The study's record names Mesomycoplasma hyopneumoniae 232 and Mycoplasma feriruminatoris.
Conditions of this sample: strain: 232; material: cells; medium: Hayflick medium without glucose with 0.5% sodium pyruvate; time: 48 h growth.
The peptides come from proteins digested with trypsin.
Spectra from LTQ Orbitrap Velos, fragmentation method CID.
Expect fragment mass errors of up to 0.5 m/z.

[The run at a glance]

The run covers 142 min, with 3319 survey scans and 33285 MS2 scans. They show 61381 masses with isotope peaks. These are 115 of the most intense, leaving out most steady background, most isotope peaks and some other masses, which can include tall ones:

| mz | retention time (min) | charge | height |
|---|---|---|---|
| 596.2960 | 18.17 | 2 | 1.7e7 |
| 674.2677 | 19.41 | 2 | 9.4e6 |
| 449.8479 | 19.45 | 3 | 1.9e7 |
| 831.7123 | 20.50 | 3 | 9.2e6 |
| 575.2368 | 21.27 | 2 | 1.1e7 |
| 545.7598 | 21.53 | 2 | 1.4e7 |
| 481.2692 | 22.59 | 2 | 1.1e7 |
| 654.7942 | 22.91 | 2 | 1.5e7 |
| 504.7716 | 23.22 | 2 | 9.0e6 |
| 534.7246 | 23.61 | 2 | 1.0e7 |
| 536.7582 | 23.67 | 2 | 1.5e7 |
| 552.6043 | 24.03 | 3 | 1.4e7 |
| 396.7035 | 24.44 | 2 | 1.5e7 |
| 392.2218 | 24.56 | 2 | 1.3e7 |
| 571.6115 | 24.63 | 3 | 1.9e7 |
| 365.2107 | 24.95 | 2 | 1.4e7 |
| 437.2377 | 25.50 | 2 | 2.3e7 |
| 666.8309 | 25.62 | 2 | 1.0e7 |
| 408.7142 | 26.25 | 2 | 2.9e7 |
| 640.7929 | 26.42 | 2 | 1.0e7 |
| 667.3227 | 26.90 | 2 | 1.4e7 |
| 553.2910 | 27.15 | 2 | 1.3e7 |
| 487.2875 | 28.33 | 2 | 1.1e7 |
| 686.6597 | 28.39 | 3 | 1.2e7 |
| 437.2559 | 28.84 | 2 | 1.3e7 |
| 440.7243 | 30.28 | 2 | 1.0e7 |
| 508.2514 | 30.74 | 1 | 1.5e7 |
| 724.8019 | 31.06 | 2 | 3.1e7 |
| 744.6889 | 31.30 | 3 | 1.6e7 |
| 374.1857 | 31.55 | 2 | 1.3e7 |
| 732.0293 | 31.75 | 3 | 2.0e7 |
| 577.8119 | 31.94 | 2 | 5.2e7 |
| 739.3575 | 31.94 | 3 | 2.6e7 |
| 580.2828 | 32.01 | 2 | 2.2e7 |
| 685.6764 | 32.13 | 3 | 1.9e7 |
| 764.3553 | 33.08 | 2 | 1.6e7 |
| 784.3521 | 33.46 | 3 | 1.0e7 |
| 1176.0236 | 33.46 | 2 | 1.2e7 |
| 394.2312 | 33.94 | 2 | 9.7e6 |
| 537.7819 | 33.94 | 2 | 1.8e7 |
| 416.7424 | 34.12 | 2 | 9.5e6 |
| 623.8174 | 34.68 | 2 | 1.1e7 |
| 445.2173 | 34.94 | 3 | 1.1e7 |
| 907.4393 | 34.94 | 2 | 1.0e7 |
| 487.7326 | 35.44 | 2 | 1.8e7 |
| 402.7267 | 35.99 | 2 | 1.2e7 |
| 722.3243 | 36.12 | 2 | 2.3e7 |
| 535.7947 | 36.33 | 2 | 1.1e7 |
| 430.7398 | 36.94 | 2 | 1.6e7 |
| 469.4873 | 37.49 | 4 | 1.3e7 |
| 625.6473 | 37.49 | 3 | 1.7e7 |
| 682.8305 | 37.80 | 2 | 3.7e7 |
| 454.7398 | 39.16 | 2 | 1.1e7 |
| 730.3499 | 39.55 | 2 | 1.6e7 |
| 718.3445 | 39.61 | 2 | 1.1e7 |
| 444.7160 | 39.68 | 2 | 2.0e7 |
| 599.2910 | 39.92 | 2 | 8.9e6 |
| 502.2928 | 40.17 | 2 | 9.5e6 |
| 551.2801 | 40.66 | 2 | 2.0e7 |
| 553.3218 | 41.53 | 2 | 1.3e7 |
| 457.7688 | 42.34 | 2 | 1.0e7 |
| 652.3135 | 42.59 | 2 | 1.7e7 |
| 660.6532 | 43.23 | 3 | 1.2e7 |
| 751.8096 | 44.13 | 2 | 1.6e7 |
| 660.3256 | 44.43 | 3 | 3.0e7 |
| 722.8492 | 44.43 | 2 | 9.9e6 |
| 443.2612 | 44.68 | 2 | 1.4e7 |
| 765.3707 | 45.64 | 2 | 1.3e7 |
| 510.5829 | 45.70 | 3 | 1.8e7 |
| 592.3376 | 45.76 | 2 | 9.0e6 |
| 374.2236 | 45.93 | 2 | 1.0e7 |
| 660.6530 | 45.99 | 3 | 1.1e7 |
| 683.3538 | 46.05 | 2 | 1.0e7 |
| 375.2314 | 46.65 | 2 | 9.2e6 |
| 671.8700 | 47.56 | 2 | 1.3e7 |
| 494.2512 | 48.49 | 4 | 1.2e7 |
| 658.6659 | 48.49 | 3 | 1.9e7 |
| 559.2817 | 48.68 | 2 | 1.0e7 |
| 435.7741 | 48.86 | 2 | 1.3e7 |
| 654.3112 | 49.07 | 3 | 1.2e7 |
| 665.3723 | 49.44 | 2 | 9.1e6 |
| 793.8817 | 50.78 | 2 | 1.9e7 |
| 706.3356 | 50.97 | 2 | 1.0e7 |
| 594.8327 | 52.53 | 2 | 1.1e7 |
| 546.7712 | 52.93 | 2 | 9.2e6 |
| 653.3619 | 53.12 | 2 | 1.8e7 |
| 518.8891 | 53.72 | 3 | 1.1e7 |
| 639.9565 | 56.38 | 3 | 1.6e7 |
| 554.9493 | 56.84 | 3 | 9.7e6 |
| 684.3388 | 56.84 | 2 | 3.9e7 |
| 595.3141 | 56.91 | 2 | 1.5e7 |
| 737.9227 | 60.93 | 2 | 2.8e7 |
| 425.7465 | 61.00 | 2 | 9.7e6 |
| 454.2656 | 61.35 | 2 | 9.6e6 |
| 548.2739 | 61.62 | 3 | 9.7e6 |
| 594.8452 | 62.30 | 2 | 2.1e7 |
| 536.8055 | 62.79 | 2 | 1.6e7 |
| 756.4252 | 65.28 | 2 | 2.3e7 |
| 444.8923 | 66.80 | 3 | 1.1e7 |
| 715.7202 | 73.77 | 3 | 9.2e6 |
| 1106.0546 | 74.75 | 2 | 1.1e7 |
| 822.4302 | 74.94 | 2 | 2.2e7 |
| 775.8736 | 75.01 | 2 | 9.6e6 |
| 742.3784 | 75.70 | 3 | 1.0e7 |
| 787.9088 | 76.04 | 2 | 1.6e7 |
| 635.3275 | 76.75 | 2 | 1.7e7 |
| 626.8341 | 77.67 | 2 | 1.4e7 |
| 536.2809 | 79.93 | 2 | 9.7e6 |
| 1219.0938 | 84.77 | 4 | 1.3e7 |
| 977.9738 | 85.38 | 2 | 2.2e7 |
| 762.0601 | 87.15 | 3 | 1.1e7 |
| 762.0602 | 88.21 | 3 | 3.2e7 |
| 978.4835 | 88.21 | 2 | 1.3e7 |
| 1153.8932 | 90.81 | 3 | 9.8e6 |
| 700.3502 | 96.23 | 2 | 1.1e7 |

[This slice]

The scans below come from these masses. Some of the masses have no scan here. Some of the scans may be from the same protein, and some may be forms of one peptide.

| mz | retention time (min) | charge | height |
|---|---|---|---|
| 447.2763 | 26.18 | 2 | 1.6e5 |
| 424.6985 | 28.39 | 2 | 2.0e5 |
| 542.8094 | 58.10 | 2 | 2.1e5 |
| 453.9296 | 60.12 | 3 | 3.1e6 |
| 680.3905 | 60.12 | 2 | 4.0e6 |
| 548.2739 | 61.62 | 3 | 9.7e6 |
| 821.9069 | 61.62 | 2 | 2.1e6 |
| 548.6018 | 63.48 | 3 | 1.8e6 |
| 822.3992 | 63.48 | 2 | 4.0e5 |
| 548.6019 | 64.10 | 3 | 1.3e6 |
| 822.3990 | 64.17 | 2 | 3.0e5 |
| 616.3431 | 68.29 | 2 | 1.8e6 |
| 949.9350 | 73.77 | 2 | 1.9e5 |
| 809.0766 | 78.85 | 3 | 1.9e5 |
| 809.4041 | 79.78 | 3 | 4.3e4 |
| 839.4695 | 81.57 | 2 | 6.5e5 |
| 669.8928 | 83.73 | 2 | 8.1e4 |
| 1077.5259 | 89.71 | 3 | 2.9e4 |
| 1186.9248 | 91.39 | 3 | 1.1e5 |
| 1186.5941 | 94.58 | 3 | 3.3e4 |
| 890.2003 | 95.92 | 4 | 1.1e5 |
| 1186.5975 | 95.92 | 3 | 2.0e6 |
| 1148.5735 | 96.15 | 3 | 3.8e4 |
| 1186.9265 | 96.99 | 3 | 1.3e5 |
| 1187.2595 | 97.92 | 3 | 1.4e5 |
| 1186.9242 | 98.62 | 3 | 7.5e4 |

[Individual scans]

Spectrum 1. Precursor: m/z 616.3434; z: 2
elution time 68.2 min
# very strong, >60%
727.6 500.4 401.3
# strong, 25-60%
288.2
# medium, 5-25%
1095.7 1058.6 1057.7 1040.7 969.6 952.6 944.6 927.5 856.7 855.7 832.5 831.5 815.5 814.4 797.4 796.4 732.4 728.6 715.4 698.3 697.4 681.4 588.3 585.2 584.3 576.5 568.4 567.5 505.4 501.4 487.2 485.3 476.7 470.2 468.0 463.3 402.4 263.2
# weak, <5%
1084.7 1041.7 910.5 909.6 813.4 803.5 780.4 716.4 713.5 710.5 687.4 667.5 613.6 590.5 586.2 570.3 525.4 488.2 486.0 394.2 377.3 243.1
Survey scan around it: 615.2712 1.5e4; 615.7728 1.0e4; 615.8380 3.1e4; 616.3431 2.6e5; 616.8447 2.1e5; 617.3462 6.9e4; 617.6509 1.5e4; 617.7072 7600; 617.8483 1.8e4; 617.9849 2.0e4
Candidate sequences:
#1 FDNQNLVIIR (confidence 99%)
Identified fragments:
263.2,b(2)+
288.2,y(2)+
377.3,b(3)+
401.3,y(3)+
402.4,y(3)+ isotope
485.3,y(8)++
487.2,b(4)-H2O+
500.4,y(4)+
501.4,y(4)+ isotope
505.4,b(4)+
613.6,y(5)+
710.5,y(6)-NH3+
715.4,b(6)-NH3+
716.4,b(6)-NH3+ isotope
727.6,y(6)+
728.6,y(6)+ isotope
732.4,b(6)+
813.4,b(7)-H2O+
814.4,b(7)-NH3+
815.5,b(7)-NH3+ isotope
831.5,b(7)+
832.5,b(7)+ isotope
855.7,y(7)+
856.7,y(7)+ isotope
927.5,b(8)-NH3+
944.6,b(8)+
952.6,y(8)-NH3+
969.6,y(8)+
1057.7,b(9)+
1058.6,b(9)+ isotope
1084.7,y(9)+

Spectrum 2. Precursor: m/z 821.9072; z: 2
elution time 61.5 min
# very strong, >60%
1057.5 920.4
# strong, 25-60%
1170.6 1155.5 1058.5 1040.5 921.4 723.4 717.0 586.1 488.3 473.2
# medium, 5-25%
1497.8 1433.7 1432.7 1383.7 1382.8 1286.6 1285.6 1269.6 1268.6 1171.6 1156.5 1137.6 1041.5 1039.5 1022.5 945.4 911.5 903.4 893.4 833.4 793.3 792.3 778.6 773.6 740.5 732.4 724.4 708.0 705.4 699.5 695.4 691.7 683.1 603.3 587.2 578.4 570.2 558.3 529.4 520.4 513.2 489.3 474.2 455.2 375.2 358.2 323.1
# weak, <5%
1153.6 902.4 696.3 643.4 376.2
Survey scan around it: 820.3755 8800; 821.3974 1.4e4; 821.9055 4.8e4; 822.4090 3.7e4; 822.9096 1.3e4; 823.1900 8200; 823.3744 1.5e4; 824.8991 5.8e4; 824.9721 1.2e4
Candidate sequences:
#1 PIFDIHSTEDINNK (confidence 99%)
Identified fragments:
358.2,b(3)+
375.2,y(3)+
455.2,b(4)-H2O+
473.2,b(4)+
474.2,b(4)+ isotope
488.3,y(4)+
489.3,y(4)+ isotope
520.4,y(9)-H2O++
529.4,y(9)++
558.3,a(5)+
578.4,b(10)++
586.1,y(10)++
603.3,y(5)+
643.4,y(11)++
695.4,a(6)+
705.4,b(6)-H2O+
708.0,y(12)-H2O++
717.0,y(12)++
723.4,b(6)+
724.4,b(6)+ isotope
732.4,y(6)+
773.6,y(13)++
792.3,b(7)-H2O+
793.3,b(7)-H2O+ isotope
833.4,y(7)+
893.4,b(8)-H2O+
902.4,y(8)-H2O+
903.4,y(8)-NH3+
911.5,b(8)+
920.4,y(8)+
921.4,y(8)+ isotope
1022.5,b(9)-H2O+
1039.5,y(9)-H2O+
1040.5,b(9)+
1041.5,b(9)+ isotope
1057.5,y(9)+
1058.5,y(9)+ isotope
1137.6,b(10)-H2O+
1153.6,y(10)-NH3+
1155.5,b(10)+
1156.5,b(10)+ isotope
1170.6,y(10)+
1171.6,y(10)+ isotope
1268.6,b(11)+
1269.6,b(11)+ isotope
1285.6,y(11)+
1286.6,y(11)+ isotope
1382.8,b(12)+
1383.7,b(12)+ isotope
1432.7,y(12)+
1433.7,y(12)+ isotope

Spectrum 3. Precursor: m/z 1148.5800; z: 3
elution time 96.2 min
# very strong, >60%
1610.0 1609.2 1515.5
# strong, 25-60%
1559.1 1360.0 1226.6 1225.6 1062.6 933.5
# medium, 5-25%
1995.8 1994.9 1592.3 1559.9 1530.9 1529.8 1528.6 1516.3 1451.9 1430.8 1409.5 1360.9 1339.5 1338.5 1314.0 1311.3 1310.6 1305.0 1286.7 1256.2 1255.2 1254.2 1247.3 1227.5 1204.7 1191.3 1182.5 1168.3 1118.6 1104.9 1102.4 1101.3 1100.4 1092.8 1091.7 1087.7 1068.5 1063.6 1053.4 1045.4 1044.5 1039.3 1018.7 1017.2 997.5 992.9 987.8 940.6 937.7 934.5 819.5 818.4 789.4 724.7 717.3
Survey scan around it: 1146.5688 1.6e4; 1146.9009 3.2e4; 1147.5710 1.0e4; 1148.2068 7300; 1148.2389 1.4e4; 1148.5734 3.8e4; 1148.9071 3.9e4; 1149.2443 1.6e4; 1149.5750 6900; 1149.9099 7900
Candidate sequences:
#1 ILTSPNVVIVFHQPNCGACILYENTIDEVNK (confidence 99%)
Identified fragments:
717.3,y(6)+
818.4,y(7)+
819.5,y(7)+ isotope
997.5,b(19)++
1018.7,b(10)-H2O+
1044.5,y(9)-NH3+
1045.4,y(9)-NH3+ isotope
1062.6,y(19)++
1204.7,y(21)++
1254.2,y(22)++
1310.6,y(23)++
1314.0,b(24)++
1360.0,y(24)++
1409.5,y(25)++
1430.8,b(13)-H2O+
1515.5,y(27)++
1559.1,y(28)++
1592.3,b(29)++
1609.2,y(29)++

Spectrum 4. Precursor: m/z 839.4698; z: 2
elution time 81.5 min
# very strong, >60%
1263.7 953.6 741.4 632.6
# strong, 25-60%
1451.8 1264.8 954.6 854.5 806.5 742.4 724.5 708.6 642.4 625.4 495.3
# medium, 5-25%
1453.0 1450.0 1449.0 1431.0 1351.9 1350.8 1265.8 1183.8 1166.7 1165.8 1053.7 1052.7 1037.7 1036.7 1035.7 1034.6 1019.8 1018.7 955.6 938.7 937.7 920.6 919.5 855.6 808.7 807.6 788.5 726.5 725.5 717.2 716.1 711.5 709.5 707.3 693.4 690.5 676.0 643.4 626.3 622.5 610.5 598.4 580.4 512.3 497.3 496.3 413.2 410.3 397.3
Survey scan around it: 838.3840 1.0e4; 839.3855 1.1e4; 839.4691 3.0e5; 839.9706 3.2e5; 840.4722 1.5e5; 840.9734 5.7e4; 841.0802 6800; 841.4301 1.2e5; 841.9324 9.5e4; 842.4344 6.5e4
Relative to scan 3, this peptide measures about 1765.79 Da lighter. Moved by the same mass, divided by the ion's charge: that scan's y(27)++ to 632.6 (y(11)++ here), y(28)++ to 676.0 (y(12)++ here), y(29)++ to 726.5 (y(13)++ here).
Candidate sequences:
#1 ILTSPNVVIVFHQPN (confidence 99%)
Identified fragments:
397.3,b(4)-H2O+
495.3,y(4)+
496.3,y(4)+ isotope
512.3,b(5)+
598.4,a(6)+
625.4,y(5)-NH3+
632.6,y(11)++
642.4,y(5)+
643.4,y(5)+ isotope
676.0,y(12)++
726.5,y(13)++
741.4,y(6)+
742.4,y(6)+ isotope
806.5,b(8)-H2O+
854.5,y(7)+
855.6,y(7)+ isotope
919.5,b(9)-H2O+
937.7,b(9)+
938.7,b(9)+ isotope
953.6,y(8)+
954.6,y(8)+ isotope
1018.7,b(10)-H2O+
1034.6,y(9)-H2O+
1035.7,y(9)-NH3+
1036.7,b(10)+
1037.7,b(10)+ isotope
1052.7,y(9)+
1053.7,y(9)+ isotope
1165.8,b(11)-H2O+
1166.7,y(10)+
1183.8,b(11)+
1263.7,y(11)+
1264.8,y(11)+ isotope
1350.8,y(12)+
1351.9,y(12)+ isotope
1431.0,b(13)-H2O+
1449.0,b(13)+
1450.0,b(13)+ isotope
1451.8,y(13)+
1453.0,y(13)+ isotope

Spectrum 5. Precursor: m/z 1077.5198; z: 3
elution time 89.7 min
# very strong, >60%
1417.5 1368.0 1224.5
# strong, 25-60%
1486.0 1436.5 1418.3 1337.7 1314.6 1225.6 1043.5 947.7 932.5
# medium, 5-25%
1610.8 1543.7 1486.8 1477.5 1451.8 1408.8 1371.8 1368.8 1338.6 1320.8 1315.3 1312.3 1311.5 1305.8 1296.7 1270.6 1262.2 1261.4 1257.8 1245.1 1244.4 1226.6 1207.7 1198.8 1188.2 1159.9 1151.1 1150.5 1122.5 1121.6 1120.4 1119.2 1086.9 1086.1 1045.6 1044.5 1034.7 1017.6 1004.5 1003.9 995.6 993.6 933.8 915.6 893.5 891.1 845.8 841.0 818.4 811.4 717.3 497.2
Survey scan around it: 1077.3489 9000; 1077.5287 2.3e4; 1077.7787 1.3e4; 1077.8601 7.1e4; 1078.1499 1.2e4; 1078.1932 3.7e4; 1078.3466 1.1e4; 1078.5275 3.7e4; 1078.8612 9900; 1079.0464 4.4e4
Against scan 3, the neutral mass is about 213.18 Da lighter. Shared peaks include scan 3's y(6)+ and y(7)+. Shifted by that mass, divided by the ion's charge: that scan's b(19)++ to 891.1 (b(16)++ here), b(29)++ to 1486.0 (b(26)++ here).
Candidate sequences:
#1 SPNVVIVFHQPNC[+57.0215]GAC[+57.0215]ILYENTIDEVNK (confidence 99%)
Identified fragments:
497.2,b(5)+
717.3,y(6)+
818.4,y(7)+
891.1,b(16)++
932.5,y(8)+
947.7,b(17)++
993.6,b(9)+
1003.9,b(18)++
1043.5,y(9)-H2O+
1044.5,y(9)-H2O+ isotope
1121.6,b(10)+
1122.5,b(10)+ isotope
1150.5,b(20)++
1188.2,y(20)++
1224.5,y(10)+
1225.6,y(10)+ isotope
1257.8,b(22)++
1311.5,y(22)++
1314.6,b(23)++
1337.7,y(11)+
1338.6,y(11)+ isotope
1368.0,y(23)++
1371.8,b(24)++
1417.5,y(24)++
1436.5,b(25)++
1486.0,b(26)++
1610.8,y(13)+

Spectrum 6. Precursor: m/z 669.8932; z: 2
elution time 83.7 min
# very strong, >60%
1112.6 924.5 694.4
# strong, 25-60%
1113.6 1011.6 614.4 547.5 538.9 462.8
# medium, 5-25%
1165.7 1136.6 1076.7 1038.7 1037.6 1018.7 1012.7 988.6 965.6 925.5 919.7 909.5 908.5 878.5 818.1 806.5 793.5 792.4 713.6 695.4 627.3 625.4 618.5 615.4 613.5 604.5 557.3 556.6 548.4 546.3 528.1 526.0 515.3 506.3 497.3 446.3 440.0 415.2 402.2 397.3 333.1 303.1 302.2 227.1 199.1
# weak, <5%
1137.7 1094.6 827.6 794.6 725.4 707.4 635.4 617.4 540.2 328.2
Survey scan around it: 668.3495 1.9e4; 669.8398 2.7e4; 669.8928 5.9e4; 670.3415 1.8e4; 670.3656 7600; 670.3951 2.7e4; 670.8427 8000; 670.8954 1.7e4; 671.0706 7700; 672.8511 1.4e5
Against scan 4, the neutral mass is about 339.15 Da lighter. Moved by the same mass: that scan's y(5)+ to 303.1 (y(2)+ here), y(6)+ to 402.2 (y(3)+ here), y(7)+ to 515.3 (y(4)+ here), y(8)+ to 614.4 (y(5)+ here), y(9)+ to 713.6 (y(6)+ here).
Candidate sequences:
#1 ILTSPNVVIVFH (confidence 99%)
Identified fragments:
199.1,a(2)+
227.1,b(2)+
303.1,y(2)+
328.2,b(3)+
397.3,b(4)-H2O+
402.2,y(3)+
415.2,b(4)+
462.8,y(8)++
497.3,y(4)-H2O+
506.3,y(9)++
515.3,y(4)+
604.5,y(11)-H2O++
613.5,y(11)++
614.4,y(5)+
615.4,y(5)+ isotope
707.4,b(7)-H2O+
713.6,y(6)+
725.4,b(7)+
806.5,b(8)-H2O+
919.7,b(9)-H2O+
924.5,y(8)+
925.5,y(8)+ isotope
1011.6,y(9)+
1012.7,y(9)+ isotope
1018.7,b(10)-H2O+
1094.6,y(10)-H2O+
1112.6,y(10)+
1113.6,y(10)+ isotope
1165.7,b(11)-H2O+

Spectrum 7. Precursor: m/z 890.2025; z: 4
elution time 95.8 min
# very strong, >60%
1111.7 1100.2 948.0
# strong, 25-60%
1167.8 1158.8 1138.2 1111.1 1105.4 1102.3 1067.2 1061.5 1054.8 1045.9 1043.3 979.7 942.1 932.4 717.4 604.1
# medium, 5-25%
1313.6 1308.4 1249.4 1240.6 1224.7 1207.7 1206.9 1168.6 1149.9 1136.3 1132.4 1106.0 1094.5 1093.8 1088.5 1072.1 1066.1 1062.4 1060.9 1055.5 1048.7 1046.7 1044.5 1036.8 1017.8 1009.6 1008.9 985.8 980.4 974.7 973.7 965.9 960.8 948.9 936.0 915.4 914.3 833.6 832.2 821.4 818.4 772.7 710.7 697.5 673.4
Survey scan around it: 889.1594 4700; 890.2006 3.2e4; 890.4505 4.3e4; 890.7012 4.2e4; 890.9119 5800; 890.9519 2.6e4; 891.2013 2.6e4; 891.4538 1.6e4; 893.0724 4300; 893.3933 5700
Compared with scan 3, this peptide measures about 114.06 Da heavier. Recurring here: scan 3's y(6)+ and y(7)+. Shifted by that mass, divided by the ion's charge: scan 3's b(19)++ to 1054.8.
Candidate sequences:
#1 ILTSPNVVIVFHQPNC[+57.0215]GAC[+57.0215]ILYENTIDEVNK (confidence 90%)
Identified fragments:
604.1,y(5)+
717.4,y(6)+
818.4,y(7)+
915.4,y(8)-NH3+
932.4,y(8)+
974.7,b(18)++
1036.8,b(10)+
1054.8,b(19)++
1061.5,y(9)+
1062.4,y(9)+ isotope
1111.1,b(20)++
1158.8,b(21)-H2O++
1167.8,b(21)++
1224.7,y(10)+
1249.4,b(22)++
1313.6,b(23)++

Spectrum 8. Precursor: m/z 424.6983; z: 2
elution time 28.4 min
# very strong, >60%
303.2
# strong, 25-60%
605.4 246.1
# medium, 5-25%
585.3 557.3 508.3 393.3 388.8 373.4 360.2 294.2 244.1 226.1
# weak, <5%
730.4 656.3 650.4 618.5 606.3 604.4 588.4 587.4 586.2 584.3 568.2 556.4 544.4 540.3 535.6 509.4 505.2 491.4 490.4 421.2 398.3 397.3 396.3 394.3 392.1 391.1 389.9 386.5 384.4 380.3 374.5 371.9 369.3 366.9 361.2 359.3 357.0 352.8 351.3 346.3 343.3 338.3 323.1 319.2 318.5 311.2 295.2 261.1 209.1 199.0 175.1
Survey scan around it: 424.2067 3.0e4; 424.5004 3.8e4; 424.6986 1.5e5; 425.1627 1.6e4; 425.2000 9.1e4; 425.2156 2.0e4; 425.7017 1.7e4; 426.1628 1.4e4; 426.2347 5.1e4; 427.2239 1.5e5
Candidate sequences:
#1 ENPN[+0.9840]FAR (confidence 95%)
Identified fragments:
175.1,y(1)+
226.1,b(2)-H2O+
244.1,b(2)+
246.1,y(2)+
303.2,y(5)++
323.1,b(3)-H2O+
360.2,y(6)++
393.3,y(3)+
394.3,y(3)+ isotope
508.3,y(4)+
509.4,y(4)+ isotope
585.3,b(5)-H2O+
605.4,y(5)+
606.3,y(5)+ isotope

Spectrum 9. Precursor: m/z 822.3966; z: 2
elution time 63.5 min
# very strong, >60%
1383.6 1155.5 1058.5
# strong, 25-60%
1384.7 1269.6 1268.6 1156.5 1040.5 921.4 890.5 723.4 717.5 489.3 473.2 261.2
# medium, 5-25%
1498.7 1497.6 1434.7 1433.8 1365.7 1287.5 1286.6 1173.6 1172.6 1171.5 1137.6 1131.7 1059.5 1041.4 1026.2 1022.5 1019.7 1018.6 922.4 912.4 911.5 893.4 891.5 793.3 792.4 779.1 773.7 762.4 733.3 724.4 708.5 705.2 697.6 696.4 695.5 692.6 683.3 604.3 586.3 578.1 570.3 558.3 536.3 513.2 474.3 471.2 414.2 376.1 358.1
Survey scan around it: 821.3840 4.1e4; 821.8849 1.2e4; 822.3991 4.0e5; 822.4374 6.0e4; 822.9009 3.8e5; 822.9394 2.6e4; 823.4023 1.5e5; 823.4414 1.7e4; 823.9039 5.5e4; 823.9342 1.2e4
Relative to scan 2, this peptide measures about 0.98 Da heavier. Shared peaks include that scan's b(4)+, b(6)+, b(8)+, b(9)+, b(10)+, b(11)+ and y(13)++.
Candidate sequences:
#1 PIFDIHSTEDIN[+0.9840]NK (confidence 98%)
Identified fragments:
261.2,y(2)+
358.1,b(3)+ or y(3)-H2O+
376.1,y(3)+
471.2,y(4)-H2O+
473.2,b(4)+
474.3,b(4)+ isotope
489.3,y(4)+
558.3,a(5)+
586.3,b(5)+
604.3,y(5)+
708.5,y(12)-H2O++
717.5,y(12)++
723.4,b(6)+
724.4,b(6)+ isotope
733.3,y(6)+
773.7,y(13)++
792.4,b(7)-H2O+
793.3,b(7)-H2O+ isotope
893.4,b(8)-H2O+
911.5,b(8)+
912.4,b(8)+ isotope
921.4,y(8)+
922.4,y(8)+ isotope
1022.5,b(9)-H2O+
1040.5,b(9)+
1058.5,y(9)+
1059.5,y(9)+ isotope
1137.6,b(10)-H2O+
1155.5,b(10)+
1156.5,b(10)+ isotope
1171.5,y(10)+
1172.6,y(10)+ isotope
1268.6,b(11)+
1286.6,y(11)+
1287.5,y(11)+ isotope
1365.7,b(12)-H2O+
1383.6,b(12)+
1384.7,b(12)+ isotope
1433.8,y(12)+
1434.7,y(12)+ isotope
1497.6,b(13)+
1498.7,b(13)+ isotope

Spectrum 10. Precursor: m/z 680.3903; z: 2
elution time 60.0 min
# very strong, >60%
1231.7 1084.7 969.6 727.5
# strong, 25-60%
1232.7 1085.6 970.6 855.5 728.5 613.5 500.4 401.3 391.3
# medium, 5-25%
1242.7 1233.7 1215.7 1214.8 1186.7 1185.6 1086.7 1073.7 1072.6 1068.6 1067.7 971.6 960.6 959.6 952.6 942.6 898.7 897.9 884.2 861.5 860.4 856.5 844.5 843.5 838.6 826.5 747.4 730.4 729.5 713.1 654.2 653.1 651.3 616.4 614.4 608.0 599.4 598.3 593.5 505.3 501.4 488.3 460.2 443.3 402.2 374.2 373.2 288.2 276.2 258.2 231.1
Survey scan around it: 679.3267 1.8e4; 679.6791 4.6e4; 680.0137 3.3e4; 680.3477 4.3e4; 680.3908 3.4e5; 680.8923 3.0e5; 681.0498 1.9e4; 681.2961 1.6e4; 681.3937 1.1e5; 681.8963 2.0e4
Against scan 1, this peptide measures about 128.09 Da heavier. The peaks in common include that scan's y(2)+, y(3)+, y(4)+, y(5)+, y(6)+, y(7)+, y(8)+ and y(9)+. Shifted by that mass: scan 1's b(2)+ to 391.3 (b(3)+ here), b(3)+ to 505.3 (b(4)+ here), b(6)+ to 860.4 (b(7)+ here), b(7)+ to 959.6 (b(8)+ here), b(8)+ to 1072.6 (b(9)+ here).
Candidate sequences:
#1 KFDNQNLVIIR (confidence 99%)
Identified fragments:
258.2,b(2)-H2O+
276.2,b(2)+
288.2,y(2)+
373.2,b(3)-H2O+
391.3,b(3)+
401.3,y(3)+
402.2,y(3)+ isotope
488.3,b(4)-NH3+
500.4,y(4)+
501.4,y(4)+ isotope
505.3,b(4)+
613.5,y(5)+
614.4,y(5)+ isotope
616.4,y(10)++
727.5,y(6)+
728.5,y(6)+ isotope
747.4,b(6)+
838.6,y(7)-NH3+
843.5,b(7)-NH3+
844.5,b(7)-NH3+ isotope
855.5,y(7)+
856.5,y(7)+ isotope
860.4,b(7)+
861.5,b(7)+ isotope
952.6,y(8)-NH3+
959.6,b(8)+
960.6,b(8)+ isotope
969.6,y(8)+
970.6,y(8)+ isotope
1067.7,y(9)-NH3+
1072.6,b(9)+
1073.7,b(9)+ isotope
1084.7,y(9)+
1085.6,y(9)+ isotope
1185.6,b(10)+
1186.7,b(10)+ isotope
1214.8,y(10)-NH3+
1215.7,y(10)-NH3+ isotope
1231.7,y(10)+
1232.7,y(10)+ isotope

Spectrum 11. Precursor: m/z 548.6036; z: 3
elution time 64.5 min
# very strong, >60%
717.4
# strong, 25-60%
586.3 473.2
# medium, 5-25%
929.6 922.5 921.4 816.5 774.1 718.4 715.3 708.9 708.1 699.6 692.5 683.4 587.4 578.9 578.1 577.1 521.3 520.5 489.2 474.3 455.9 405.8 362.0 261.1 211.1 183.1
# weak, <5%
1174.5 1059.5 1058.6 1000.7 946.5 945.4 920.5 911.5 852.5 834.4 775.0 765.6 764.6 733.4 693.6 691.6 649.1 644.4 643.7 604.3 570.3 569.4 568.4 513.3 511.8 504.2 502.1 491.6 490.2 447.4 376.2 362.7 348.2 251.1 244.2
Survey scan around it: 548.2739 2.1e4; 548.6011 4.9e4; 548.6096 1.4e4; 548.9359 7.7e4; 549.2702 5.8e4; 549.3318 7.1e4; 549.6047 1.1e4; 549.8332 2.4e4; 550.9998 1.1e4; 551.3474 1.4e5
Same neutral mass as scan 9, at another charge. Recurring here: scan 9's y(3)+, y(4)+, y(5)+, y(6)+, y(8)+, y(9)+, y(12)++ and y(13)++.
Candidate sequences:
#1 PIFDIHSTEDIN[+0.9840]NK (confidence 90%)
#2 PIFDIHSTEDINN[+0.9840]K (confidence 10%)
The site of the modification is ambiguous.
Identified fragments (first sequence):
183.1,a(2)+
211.1,b(2)+
261.1,y(2)+
376.2,y(3)+
405.8,b(7)++
473.2,b(4)+
474.3,b(4)+ isotope
489.2,y(4)+
490.2,y(4)+ isotope
568.4,b(5)-H2O+
578.1,b(10)++
586.3,b(5)+ or y(10)++
604.3,y(5)+
643.7,y(11)++
692.5,b(12)++
715.3,y(6)-H2O+
717.4,y(12)++
733.4,y(6)+
774.1,y(13)++
834.4,y(7)+
911.5,b(8)+
921.4,y(8)+
922.5,y(8)+ isotope
1058.6,y(9)+

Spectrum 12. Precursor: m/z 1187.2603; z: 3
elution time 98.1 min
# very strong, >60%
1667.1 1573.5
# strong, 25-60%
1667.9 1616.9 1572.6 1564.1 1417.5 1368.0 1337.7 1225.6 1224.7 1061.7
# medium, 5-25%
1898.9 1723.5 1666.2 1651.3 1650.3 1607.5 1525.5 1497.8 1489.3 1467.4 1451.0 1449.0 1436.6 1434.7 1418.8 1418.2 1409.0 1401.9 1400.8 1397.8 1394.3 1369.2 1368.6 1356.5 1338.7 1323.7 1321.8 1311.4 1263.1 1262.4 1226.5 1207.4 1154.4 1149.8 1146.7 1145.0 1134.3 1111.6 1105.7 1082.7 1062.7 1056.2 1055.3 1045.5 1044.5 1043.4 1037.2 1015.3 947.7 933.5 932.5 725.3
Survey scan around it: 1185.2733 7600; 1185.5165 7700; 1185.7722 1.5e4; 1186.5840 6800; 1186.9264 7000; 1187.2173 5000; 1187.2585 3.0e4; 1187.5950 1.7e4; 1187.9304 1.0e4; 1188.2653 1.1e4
Candidate sequences:
#1 ILTSPNVVIVFHQPN[+0.9840]C[+57.0215]GAC[+57.0215]ILYENTIDEVNK selected as M+1 (confidence 60%)
#2 ILTSPN[+0.9840]VVIVFHQPN[+0.9840]C[+57.0215]GAC[+57.0215]ILYENTIDEVNK (confidence 15%)
#3 none of these (confidence 25%)
A deamidated peptide is hard to tell from a heavier isotope of the unmodified one.
Identified fragments (first sequence):
725.3,b(13)++
932.5,y(8)+
933.5,y(8)+ isotope
1055.3,b(19)++
1056.2,y(18)++
1061.7,y(9)+
1062.7,y(9)+ isotope
1224.7,y(10)+
1225.6,y(10)+ isotope
1262.4,y(21)++
1337.7,y(11)+
1338.7,y(11)+ isotope
1368.6,y(23)++
1417.5,y(24)++
1449.0,b(13)+
1467.4,y(25)++
1572.6,y(27)++
1607.5,y(28)-H2O++
1667.1,y(29)++
1723.5,y(30)++
1898.9,y(16)+

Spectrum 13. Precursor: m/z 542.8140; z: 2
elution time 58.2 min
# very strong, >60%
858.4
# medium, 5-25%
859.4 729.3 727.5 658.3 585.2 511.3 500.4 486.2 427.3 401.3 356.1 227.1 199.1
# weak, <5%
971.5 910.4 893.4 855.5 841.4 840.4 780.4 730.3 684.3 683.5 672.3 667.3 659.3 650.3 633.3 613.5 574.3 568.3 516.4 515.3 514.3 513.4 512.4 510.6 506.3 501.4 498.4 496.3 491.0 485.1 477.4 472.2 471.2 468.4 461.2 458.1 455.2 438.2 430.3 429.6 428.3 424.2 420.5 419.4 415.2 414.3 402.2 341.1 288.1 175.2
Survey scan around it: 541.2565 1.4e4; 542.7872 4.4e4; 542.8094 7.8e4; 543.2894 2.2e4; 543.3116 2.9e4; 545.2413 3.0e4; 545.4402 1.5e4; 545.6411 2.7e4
Compared with scan 1, the neutral mass is about 147.06 Da lighter. The peaks in common include that scan's y(2)+, y(3)+, y(4)+, y(5)+, y(6)+ and y(7)+. Moved by the same mass: scan 1's b(6)+ to 585.2 (b(5)+ here), b(7)+ to 684.3 (b(6)+ here), b(9)+ to 910.4 (b(8)+ here).
Candidate sequences:
#1 DNQNLVIIR (confidence 90%)
Identified fragments:
288.1,y(2)+
401.3,y(3)+
402.2,y(3)+ isotope
472.2,b(4)+
500.4,y(4)+
501.4,y(4)+ isotope
568.3,b(5)-NH3+
585.2,b(5)+
613.5,y(5)+
667.3,b(6)-NH3+
684.3,b(6)+
727.5,y(6)+
780.4,b(7)-NH3+
855.5,y(7)+
910.4,b(8)+

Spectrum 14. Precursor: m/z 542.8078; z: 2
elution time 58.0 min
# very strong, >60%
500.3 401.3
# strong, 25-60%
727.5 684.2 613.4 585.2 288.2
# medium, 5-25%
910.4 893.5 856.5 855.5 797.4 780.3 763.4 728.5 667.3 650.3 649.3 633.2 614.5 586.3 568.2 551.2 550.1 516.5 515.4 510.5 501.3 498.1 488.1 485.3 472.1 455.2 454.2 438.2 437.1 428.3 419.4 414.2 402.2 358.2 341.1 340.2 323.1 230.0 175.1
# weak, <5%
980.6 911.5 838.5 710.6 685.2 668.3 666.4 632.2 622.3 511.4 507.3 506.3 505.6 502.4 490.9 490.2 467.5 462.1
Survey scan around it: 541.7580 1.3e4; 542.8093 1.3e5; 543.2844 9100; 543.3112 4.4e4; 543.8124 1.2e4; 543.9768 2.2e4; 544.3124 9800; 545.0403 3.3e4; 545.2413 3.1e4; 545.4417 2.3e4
The same precursor as scan 13 and at about the same time. The peaks in common include that scan's b(6)+, b(8)+, y(2)+, y(3)+, y(4)+, y(5)+, y(6)+ and y(7)+.
Candidate sequences:
#1 DNQNLVIIR (confidence 99%)
Identified fragments:
175.1,y(1)+
230.0,b(2)+
288.2,y(2)+
340.2,b(3)-H2O+
341.1,b(3)-NH3+
358.2,b(3)+
401.3,y(3)+
402.2,y(3)+ isotope
428.3,y(7)++
454.2,b(4)-H2O+
455.2,b(4)-NH3+
472.1,b(4)+
485.3,y(8)++
500.3,y(4)+
501.3,y(4)+ isotope
568.2,b(5)-NH3+
585.2,b(5)+
586.3,b(5)+ isotope
613.4,y(5)+
614.5,y(5)+ isotope
667.3,b(6)-NH3+
668.3,b(6)-NH3+ isotope
684.2,b(6)+
685.2,b(6)+ isotope
727.5,y(6)+
728.5,y(6)+ isotope
780.3,b(7)-NH3+
797.4,b(7)+
838.5,y(7)-NH3+
855.5,y(7)+
856.5,y(7)+ isotope
893.5,b(8)-NH3+
910.4,b(8)+
911.5,b(8)+ isotope

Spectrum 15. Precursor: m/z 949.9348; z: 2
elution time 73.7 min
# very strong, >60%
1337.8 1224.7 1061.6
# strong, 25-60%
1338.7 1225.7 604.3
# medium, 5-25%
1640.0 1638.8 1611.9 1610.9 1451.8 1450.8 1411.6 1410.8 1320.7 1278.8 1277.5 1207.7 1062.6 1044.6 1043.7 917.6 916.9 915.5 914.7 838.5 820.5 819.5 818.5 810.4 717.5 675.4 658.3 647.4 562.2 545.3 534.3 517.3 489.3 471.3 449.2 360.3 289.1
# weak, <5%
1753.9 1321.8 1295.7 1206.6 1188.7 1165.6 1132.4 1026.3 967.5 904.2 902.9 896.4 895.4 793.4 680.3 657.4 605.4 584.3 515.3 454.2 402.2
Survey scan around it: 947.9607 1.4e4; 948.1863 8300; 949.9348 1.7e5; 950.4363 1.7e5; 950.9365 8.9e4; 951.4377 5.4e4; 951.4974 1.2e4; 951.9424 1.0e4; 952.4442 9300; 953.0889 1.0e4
Compared with scan 5, the neutral mass is about 1331.68 Da lighter. Recurring here: that scan's y(6)+, y(7)+, y(10)+, y(11)+ and y(13)+.
Candidate sequences:
#1 C[+57.0215]GAC[+57.0215]ILYENTIDEVNK (confidence 99%)
Identified fragments:
289.1,b(3)+
360.3,y(3)+
449.2,b(4)+
471.3,y(4)-H2O+
489.3,y(4)+
534.3,a(5)+
545.3,b(5)-NH3+
562.2,b(5)+
604.3,y(5)+
605.4,y(5)+ isotope
647.4,a(6)+
657.4,b(6)-H2O+
658.3,b(6)-NH3+
675.4,b(6)+
717.5,y(6)+
810.4,a(7)+
818.5,y(7)+
819.5,y(7)+ isotope
838.5,b(7)+
915.5,y(8)-NH3+
967.5,b(8)+
1043.7,y(9)-H2O+
1061.6,y(9)+
1062.6,y(9)+ isotope
1165.6,b(10)-NH3+
1206.6,y(10)-H2O+
1224.7,y(10)+
1225.7,y(10)+ isotope
1278.8,b(11)-NH3+
1295.7,b(11)+
1320.7,y(11)-NH3+
1321.8,y(11)-NH3+ isotope
1337.8,y(11)+
1338.7,y(11)+ isotope
1410.8,b(12)+
1411.6,b(12)+ isotope
1450.8,y(12)+
1451.8,y(12)+ isotope
1610.9,y(13)+
1611.9,y(13)+ isotope
1638.8,b(14)+
1640.0,b(14)+ isotope

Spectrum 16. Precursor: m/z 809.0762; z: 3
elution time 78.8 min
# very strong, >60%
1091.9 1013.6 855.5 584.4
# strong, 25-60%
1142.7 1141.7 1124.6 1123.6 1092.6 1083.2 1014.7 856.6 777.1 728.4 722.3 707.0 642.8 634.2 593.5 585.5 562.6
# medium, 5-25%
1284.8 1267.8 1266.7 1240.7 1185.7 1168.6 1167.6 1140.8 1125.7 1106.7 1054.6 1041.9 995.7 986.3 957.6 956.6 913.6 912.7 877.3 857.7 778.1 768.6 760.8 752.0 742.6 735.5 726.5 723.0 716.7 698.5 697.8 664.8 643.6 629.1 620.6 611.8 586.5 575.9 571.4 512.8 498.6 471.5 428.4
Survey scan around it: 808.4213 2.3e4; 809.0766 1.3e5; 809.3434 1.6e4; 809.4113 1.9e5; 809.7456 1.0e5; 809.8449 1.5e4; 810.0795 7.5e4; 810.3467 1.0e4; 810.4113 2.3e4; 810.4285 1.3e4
Candidate sequences:
#1 ENPNFARENLVQGTPTSLFYK (confidence 90%)
Identified fragments:
428.4,y(7)++
571.4,y(10)++
584.4,b(10)-H2O++ or b(5)-H2O+
593.5,b(10)++
634.2,b(11)-H2O++
642.8,b(11)++
697.8,b(12)-H2O++
707.0,b(12)++
728.4,y(19)+++
735.5,b(13)++
777.1,b(14)-H2O++
855.5,y(7)+
856.6,y(7)+ isotope
877.3,y(15)++
912.7,y(16)++
956.6,y(8)+
986.3,y(17)++
995.7,y(9)-H2O+
1013.6,y(9)+
1014.7,y(9)+ isotope
1054.6,b(9)-H2O+
1091.9,y(19)++
1141.7,y(10)+
1142.7,y(10)+ isotope
1167.6,b(10)-H2O+
1168.6,b(10)-H2O+ isotope
1185.7,b(10)+
1240.7,y(11)+
1266.7,b(11)-H2O+
1267.8,b(11)-H2O+ isotope
1284.8,b(11)+

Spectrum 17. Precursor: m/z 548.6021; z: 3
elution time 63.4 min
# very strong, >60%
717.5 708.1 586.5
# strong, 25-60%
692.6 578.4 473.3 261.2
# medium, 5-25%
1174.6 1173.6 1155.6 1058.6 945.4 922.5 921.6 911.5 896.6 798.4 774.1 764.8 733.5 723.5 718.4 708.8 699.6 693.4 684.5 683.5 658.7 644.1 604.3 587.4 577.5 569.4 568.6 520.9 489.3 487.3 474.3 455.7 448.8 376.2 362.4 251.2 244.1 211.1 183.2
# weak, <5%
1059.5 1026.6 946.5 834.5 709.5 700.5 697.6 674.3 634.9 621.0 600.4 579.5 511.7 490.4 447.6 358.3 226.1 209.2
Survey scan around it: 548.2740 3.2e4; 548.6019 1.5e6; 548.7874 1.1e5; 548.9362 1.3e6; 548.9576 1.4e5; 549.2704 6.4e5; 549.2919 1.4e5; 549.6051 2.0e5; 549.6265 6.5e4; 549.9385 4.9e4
Same precursor as scan 11. Shared peaks include scan 11's y(5)+, y(6)+, y(7)+, y(8)+, y(9)+, y(11)++, y(12)++ and y(13)++.
Candidate sequences:
#1 PIFDIHSTEDIN[+0.9840]NK (confidence 98%)
Identified fragments:
183.2,a(2)+
211.1,b(2)+
261.2,y(2)+
362.4,b(6)++
376.2,y(3)+
473.3,b(4)+
474.3,b(4)+ isotope
489.3,y(4)+
490.4,y(4)+ isotope
577.5,y(10)-H2O++
578.4,b(10)++
586.5,b(5)+ or y(10)++
604.3,y(5)+
644.1,y(11)++
683.5,b(12)-H2O++
692.6,b(12)++
717.5,y(12)++
723.5,b(6)+
733.5,y(6)+
774.1,y(13)++
834.5,y(7)+
911.5,b(8)+
921.6,y(8)+
922.5,y(8)+ isotope
1058.6,y(9)+
1059.5,y(9)+ isotope
1155.6,b(10)+

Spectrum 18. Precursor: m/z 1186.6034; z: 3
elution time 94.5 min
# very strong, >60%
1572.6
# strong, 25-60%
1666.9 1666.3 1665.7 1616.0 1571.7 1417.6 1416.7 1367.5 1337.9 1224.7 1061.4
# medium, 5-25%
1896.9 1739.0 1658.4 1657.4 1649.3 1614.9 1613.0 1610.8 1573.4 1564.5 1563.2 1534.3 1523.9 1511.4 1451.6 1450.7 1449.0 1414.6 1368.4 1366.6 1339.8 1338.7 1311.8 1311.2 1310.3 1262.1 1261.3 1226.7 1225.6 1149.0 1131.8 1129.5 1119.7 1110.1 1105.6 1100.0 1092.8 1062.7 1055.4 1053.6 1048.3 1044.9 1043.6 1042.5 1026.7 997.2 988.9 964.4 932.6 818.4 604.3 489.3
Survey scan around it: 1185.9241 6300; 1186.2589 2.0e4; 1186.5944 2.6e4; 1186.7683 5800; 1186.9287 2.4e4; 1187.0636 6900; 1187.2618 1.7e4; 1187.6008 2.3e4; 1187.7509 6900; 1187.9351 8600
The same neutral mass as scan 7, at another charge. Shared peaks include that scan's y(5)+, y(7)+, y(8)+, y(9)+ and y(10)+.
Candidate sequences:
#1 ILTSPNVVIVFHQPNC[+57.0215]GAC[+57.0215]ILYENTIDEVNK (confidence 99%)
Identified fragments:
489.3,y(4)+
604.3,y(5)+
818.4,y(7)+
932.6,y(8)+
1061.4,y(9)+
1119.7,y(19)++
1224.7,y(10)+
1225.6,y(10)+ isotope
1337.9,y(11)+
1338.7,y(11)+ isotope
1367.5,y(23)++
1417.6,y(24)++
1449.0,b(13)+
1450.7,y(12)+
1451.6,y(12)+ isotope
1523.9,y(26)++
1572.6,y(27)++
1610.8,y(13)+
1616.0,y(28)++
1649.3,b(29)++
1657.4,y(29)-H2O++
1666.3,y(29)++
1739.0,y(15)+

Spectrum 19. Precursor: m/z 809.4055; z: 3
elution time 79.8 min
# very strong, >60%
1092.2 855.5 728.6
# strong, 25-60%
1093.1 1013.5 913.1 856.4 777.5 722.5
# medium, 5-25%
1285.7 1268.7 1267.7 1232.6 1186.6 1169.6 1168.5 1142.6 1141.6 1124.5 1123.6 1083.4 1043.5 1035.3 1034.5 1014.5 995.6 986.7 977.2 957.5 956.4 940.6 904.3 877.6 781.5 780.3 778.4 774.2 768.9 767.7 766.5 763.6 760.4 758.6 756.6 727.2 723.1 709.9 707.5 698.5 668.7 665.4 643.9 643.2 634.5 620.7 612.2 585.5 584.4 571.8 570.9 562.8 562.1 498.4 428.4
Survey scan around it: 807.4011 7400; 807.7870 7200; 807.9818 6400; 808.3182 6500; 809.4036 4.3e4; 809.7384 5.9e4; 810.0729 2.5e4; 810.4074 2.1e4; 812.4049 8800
Against scan 16, the neutral mass is about 0.99 Da heavier. The peaks in common include that scan's y(8)+, y(9)+, y(10)+, y(15)++, y(16)++, y(17)++, y(19)++ and y(19)+++.
Candidate sequences:
#1 ENPNFAREN[+0.9840]LVQGTPTSLFYK (confidence 95%)
Identified fragments:
428.4,y(7)++
620.7,y(11)++
634.5,b(11)-H2O++
643.2,b(11)++
698.5,b(12)-H2O++
707.5,b(12)++
728.6,y(19)+++
758.6,y(6)+
766.5,y(20)+++
777.5,b(14)-H2O++
855.5,y(7)+
856.4,y(7)+ isotope
877.6,y(15)++
913.1,y(16)++
940.6,b(8)-H2O+
956.4,y(8)+
957.5,y(8)+ isotope
986.7,y(17)++
995.6,y(9)-H2O+
1013.5,y(9)+
1014.5,y(9)+ isotope
1034.5,y(18)-H2O++
1043.5,y(18)++
1092.2,y(19)++
1141.6,y(10)+
1142.6,y(10)+ isotope
1168.5,b(10)-H2O+
1186.6,b(10)+
1285.7,b(11)+

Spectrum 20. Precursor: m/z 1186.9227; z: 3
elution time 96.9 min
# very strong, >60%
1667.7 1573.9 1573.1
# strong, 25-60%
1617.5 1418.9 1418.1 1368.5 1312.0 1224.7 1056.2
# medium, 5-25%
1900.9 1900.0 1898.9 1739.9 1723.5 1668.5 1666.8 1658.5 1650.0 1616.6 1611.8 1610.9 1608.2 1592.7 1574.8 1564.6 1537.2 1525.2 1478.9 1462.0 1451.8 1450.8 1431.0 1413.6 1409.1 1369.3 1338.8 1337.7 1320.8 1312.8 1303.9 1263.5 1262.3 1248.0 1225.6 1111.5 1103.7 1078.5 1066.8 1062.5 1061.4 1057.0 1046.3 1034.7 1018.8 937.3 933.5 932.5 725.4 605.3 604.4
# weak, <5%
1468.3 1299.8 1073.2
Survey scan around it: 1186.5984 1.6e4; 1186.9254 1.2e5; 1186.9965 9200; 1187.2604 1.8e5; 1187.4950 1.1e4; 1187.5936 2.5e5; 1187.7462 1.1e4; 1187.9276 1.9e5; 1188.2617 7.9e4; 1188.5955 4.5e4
Against scan 18, this peptide measures about 0.96 Da heavier. The peaks in common include that scan's y(8)+, y(9)+, y(10)+, y(11)+, y(12)+, y(13)+, y(24)++ and y(29)++.
Candidate sequences:
#1 ILTSPNVVIVFHQPN[+0.9840]C[+57.0215]GAC[+57.0215]ILYENTIDEVNK (confidence 65%)
#2 ILTSPNVVIVFHQPNC[+57.0215]GAC[+57.0215]ILYEN[+0.9840]TIDEVNK (confidence 15%)
#3 ILTSPNVVIVFHQPNC[+57.0215]GAC[+57.0215]ILYENTIDEVN[+0.9840]K (confidence 10%)
The site of the modification is ambiguous.
Identified fragments (first sequence):
604.4,y(5)+
725.4,b(7)+
932.5,y(8)+
933.5,y(8)+ isotope
1018.8,b(10)-H2O+
1046.3,b(19)-H2O++
1056.2,y(18)++
1061.4,y(9)+
1062.5,y(9)+ isotope
1224.7,y(10)+
1225.6,y(10)+ isotope
1262.3,y(21)++
1303.9,b(12)-NH3+
1312.0,y(22)++
1320.8,b(12)+
1337.7,y(11)+
1338.8,y(11)+ isotope
1368.5,y(23)++
1418.1,y(24)++
1431.0,b(13)-H2O+
1450.8,y(12)+
1573.1,y(27)++
1592.7,y(13)-H2O+
1610.9,y(13)+
1616.6,y(28)++
1650.0,b(29)++
1666.8,y(29)++
1723.5,y(30)++
1898.9,y(16)+
1900.0,y(16)+ isotope

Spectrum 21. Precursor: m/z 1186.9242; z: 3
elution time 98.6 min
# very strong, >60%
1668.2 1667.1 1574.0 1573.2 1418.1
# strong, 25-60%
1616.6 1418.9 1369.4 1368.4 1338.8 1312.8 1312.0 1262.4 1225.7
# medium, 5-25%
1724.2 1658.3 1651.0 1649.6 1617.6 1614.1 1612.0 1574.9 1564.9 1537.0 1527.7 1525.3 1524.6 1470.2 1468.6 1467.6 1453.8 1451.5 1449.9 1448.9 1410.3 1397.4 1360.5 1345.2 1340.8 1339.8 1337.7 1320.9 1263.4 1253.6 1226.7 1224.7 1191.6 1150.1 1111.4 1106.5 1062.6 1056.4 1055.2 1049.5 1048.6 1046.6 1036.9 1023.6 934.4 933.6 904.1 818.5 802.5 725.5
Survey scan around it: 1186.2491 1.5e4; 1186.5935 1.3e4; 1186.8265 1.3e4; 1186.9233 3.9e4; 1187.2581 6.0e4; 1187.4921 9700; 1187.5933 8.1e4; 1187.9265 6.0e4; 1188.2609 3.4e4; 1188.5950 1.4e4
Relative to scan 18, this peptide measures about 0.96 Da heavier. Shared peaks include scan 18's b(13)+, y(7)+ and y(24)++.
Candidate sequences:
#1 ILTSPNVVIVFHQPNC[+57.0215]GAC[+57.0215]ILYEN[+0.9840]TIDEVNK (confidence 85%)
#2 ILTSPNVVIVFHQPNC[+57.0215]GAC[+57.0215]ILYENTIDEVN[+0.9840]K (confidence 10%)
The site of the modification is ambiguous.
Identified fragments (first sequence):
725.5,b(7)+
818.5,y(7)+
933.6,y(8)+
1036.9,b(10)+
1062.6,y(9)+
1111.4,b(20)++ or y(19)-H2O++
1225.7,y(10)+
1226.7,y(10)+ isotope
1262.4,y(21)++
1312.0,y(22)++
1320.9,b(12)+
1338.8,y(11)+
1339.8,y(11)+ isotope
1368.4,y(23)++
1418.1,y(24)++
1448.9,b(13)+
1449.9,b(13)+ isotope
1467.6,y(25)++
1524.6,y(26)++
1573.2,y(27)++
1612.0,y(13)+
1616.6,y(28)++
1667.1,y(29)++

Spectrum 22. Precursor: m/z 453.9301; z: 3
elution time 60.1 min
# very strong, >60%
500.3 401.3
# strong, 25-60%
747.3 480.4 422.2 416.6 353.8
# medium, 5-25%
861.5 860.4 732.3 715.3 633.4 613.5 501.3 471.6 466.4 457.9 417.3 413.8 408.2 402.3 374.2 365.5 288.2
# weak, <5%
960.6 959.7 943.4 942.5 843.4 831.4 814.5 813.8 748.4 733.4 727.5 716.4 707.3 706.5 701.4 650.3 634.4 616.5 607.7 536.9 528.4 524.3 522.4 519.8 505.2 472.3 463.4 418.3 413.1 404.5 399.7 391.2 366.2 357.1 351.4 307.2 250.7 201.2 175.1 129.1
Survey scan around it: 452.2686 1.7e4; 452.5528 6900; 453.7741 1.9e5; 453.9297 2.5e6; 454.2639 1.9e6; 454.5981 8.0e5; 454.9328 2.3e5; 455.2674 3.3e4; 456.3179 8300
The same neutral mass as scan 10, at another charge and at about the same time. Recurring here: scan 10's b(4)+, b(6)+, b(7)+, y(2)+, y(3)+, y(4)+, y(5)+ and y(6)+.
Candidate sequences:
#1 KFDNQNLVIIR (confidence 99%)
Identified fragments:
201.2,y(3)++
250.7,y(4)++
288.2,y(2)+
374.2,b(6)++ or b(3)-NH3+
391.2,b(3)+
401.3,y(3)+
402.3,y(3)+ isotope
422.2,b(7)-H2O++ or b(7)-NH3++
471.6,b(8)-H2O++ or b(8)-NH3++
480.4,b(8)++
500.3,y(4)+
501.3,y(4)+ isotope
505.2,b(4)+
536.9,b(9)++
613.5,y(5)+
633.4,b(5)+
634.4,b(5)+ isotope
727.5,y(6)+
747.3,b(6)+
748.4,b(6)+ isotope
843.4,b(7)-NH3+
860.4,b(7)+
861.5,b(7)+ isotope
942.5,b(8)-NH3+
943.4,b(8)-NH3+ isotope

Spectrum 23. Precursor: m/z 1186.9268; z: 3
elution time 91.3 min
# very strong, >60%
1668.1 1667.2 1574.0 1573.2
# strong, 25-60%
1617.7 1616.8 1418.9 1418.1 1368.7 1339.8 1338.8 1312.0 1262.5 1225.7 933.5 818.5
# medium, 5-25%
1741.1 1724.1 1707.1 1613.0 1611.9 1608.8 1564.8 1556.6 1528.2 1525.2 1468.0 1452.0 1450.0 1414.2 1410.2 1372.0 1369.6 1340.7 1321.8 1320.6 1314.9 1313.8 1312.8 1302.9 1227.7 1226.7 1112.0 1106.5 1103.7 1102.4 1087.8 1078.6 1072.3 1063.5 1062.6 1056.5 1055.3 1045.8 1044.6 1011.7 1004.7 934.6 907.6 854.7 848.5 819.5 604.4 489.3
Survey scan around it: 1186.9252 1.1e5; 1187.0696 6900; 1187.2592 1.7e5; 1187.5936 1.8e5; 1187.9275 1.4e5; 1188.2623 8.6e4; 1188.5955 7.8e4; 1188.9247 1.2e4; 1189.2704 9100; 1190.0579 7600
The same precursor as scan 21, but 7 min earlier. The peaks in common include scan 21's y(10)+, y(11)+, y(13)+, y(21)++, y(22)++, y(24)++, y(27)++ and y(29)++.
Candidate sequences:
#1 ILTSPNVVIVFHQPNC[+57.0215]GAC[+57.0215]ILYEN[+0.9840]TIDEVNK (confidence 90%)
#2 ILTSPNVVIVFHQPNC[+57.0215]GAC[+57.0215]ILYENTIDEVN[+0.9840]K (confidence 5%)
The site of the modification is ambiguous.
Identified fragments (first sequence):
489.3,y(4)+
604.4,y(5)+
818.5,y(7)+
819.5,y(7)+ isotope
933.5,y(8)+
934.6,y(8)+ isotope
1044.6,y(9)-H2O+
1045.8,y(9)-H2O+ isotope
1062.6,y(9)+
1063.5,y(9)+ isotope
1112.0,y(29)+++
1225.7,y(10)+
1226.7,y(10)+ isotope
1262.5,y(21)++
1312.0,y(22)++
1313.8,b(23)++
1320.6,y(11)-H2O+
1321.8,y(11)-H2O+ isotope
1338.8,y(11)+
1339.8,y(11)+ isotope
1418.1,y(24)++
1452.0,y(12)+
1573.2,y(27)++
1611.9,y(13)+
1667.2,y(29)++
1707.1,b(30)++

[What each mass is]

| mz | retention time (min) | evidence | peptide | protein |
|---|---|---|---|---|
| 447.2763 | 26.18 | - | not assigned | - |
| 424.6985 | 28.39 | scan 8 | ENPN[+0.9840]FAR | trxA |
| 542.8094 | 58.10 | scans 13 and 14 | DNQNLVIIR | trxA |
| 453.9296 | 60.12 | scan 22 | KFDNQNLVIIR | trxA |
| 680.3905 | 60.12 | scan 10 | KFDNQNLVIIR | trxA |
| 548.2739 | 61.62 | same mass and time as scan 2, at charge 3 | PIFDIHSTEDINNK | trxA |
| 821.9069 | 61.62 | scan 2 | PIFDIHSTEDINNK | trxA |
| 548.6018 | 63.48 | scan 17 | PIFDIHSTEDIN[+0.9840]NK | trxA |
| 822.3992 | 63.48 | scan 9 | PIFDIHSTEDIN[+0.9840]NK | trxA |
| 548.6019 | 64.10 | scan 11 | PIFDIHSTEDIN[+0.9840]NK (site uncertain) | trxA |
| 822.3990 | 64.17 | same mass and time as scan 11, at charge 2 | PIFDIHSTEDIN[+0.9840]NK (site uncertain) | trxA |
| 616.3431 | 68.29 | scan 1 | FDNQNLVIIR | trxA |
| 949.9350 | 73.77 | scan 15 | C[+57.0215]GAC[+57.0215]ILYENTIDEVNK | trxA |
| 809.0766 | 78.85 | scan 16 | ENPNFARENLVQGTPTSLFYK | trxA |
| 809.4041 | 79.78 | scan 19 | ENPNFAREN[+0.9840]LVQGTPTSLFYK | trxA |
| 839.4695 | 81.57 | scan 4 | ILTSPNVVIVFHQPN | trxA |
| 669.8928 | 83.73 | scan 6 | ILTSPNVVIVFH | trxA |
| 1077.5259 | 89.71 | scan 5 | SPNVVIVFHQPNC[+57.0215]GAC[+57.0215]ILYENTIDEVNK | trxA |
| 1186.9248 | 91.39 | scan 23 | ILTSPNVVIVFHQPNC[+57.0215]GAC[+57.0215]ILYEN[+0.9840]TIDEVNK (site uncertain) | trxA |
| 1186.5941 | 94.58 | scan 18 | ILTSPNVVIVFHQPNC[+57.0215]GAC[+57.0215]ILYENTIDEVNK | trxA |
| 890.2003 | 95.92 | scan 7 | ILTSPNVVIVFHQPNC[+57.0215]GAC[+57.0215]ILYENTIDEVNK | trxA |
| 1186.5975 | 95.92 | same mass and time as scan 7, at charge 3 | ILTSPNVVIVFHQPNC[+57.0215]GAC[+57.0215]ILYENTIDEVNK | trxA |
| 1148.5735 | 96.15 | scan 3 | ILTSPNVVIVFHQPNCGACILYENTIDEVNK | trxA |
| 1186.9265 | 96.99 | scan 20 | ILTSPNVVIVFHQPN[+0.9840]C[+57.0215]GAC[+57.0215]ILYENTIDEVNK (site uncertain) | trxA |
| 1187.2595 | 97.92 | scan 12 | ILTSPNVVIVFHQPN[+0.9840]C[+57.0215]GAC[+57.0215]ILYENTIDEVNK selected as M+1 (uncertain) | trxA, if the peptide is right |
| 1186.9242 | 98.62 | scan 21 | ILTSPNVVIVFHQPNC[+57.0215]GAC[+57.0215]ILYEN[+0.9840]TIDEVNK (site uncertain) | trxA |

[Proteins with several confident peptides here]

- Scans 1, 2, 3, 4, 5, 6, 7, 8, 9, 10, 11, 13, 14, 15, 16, 17, 18, 19, 20, 21, 22 and 23: 11 peptides of Thioredoxin (trxA, Q600Q8, Mesomycoplasma hyopneumoniae). These scans cover residues 2-57 and 62-82 of its 110 residues. Scan 12 may belong here too.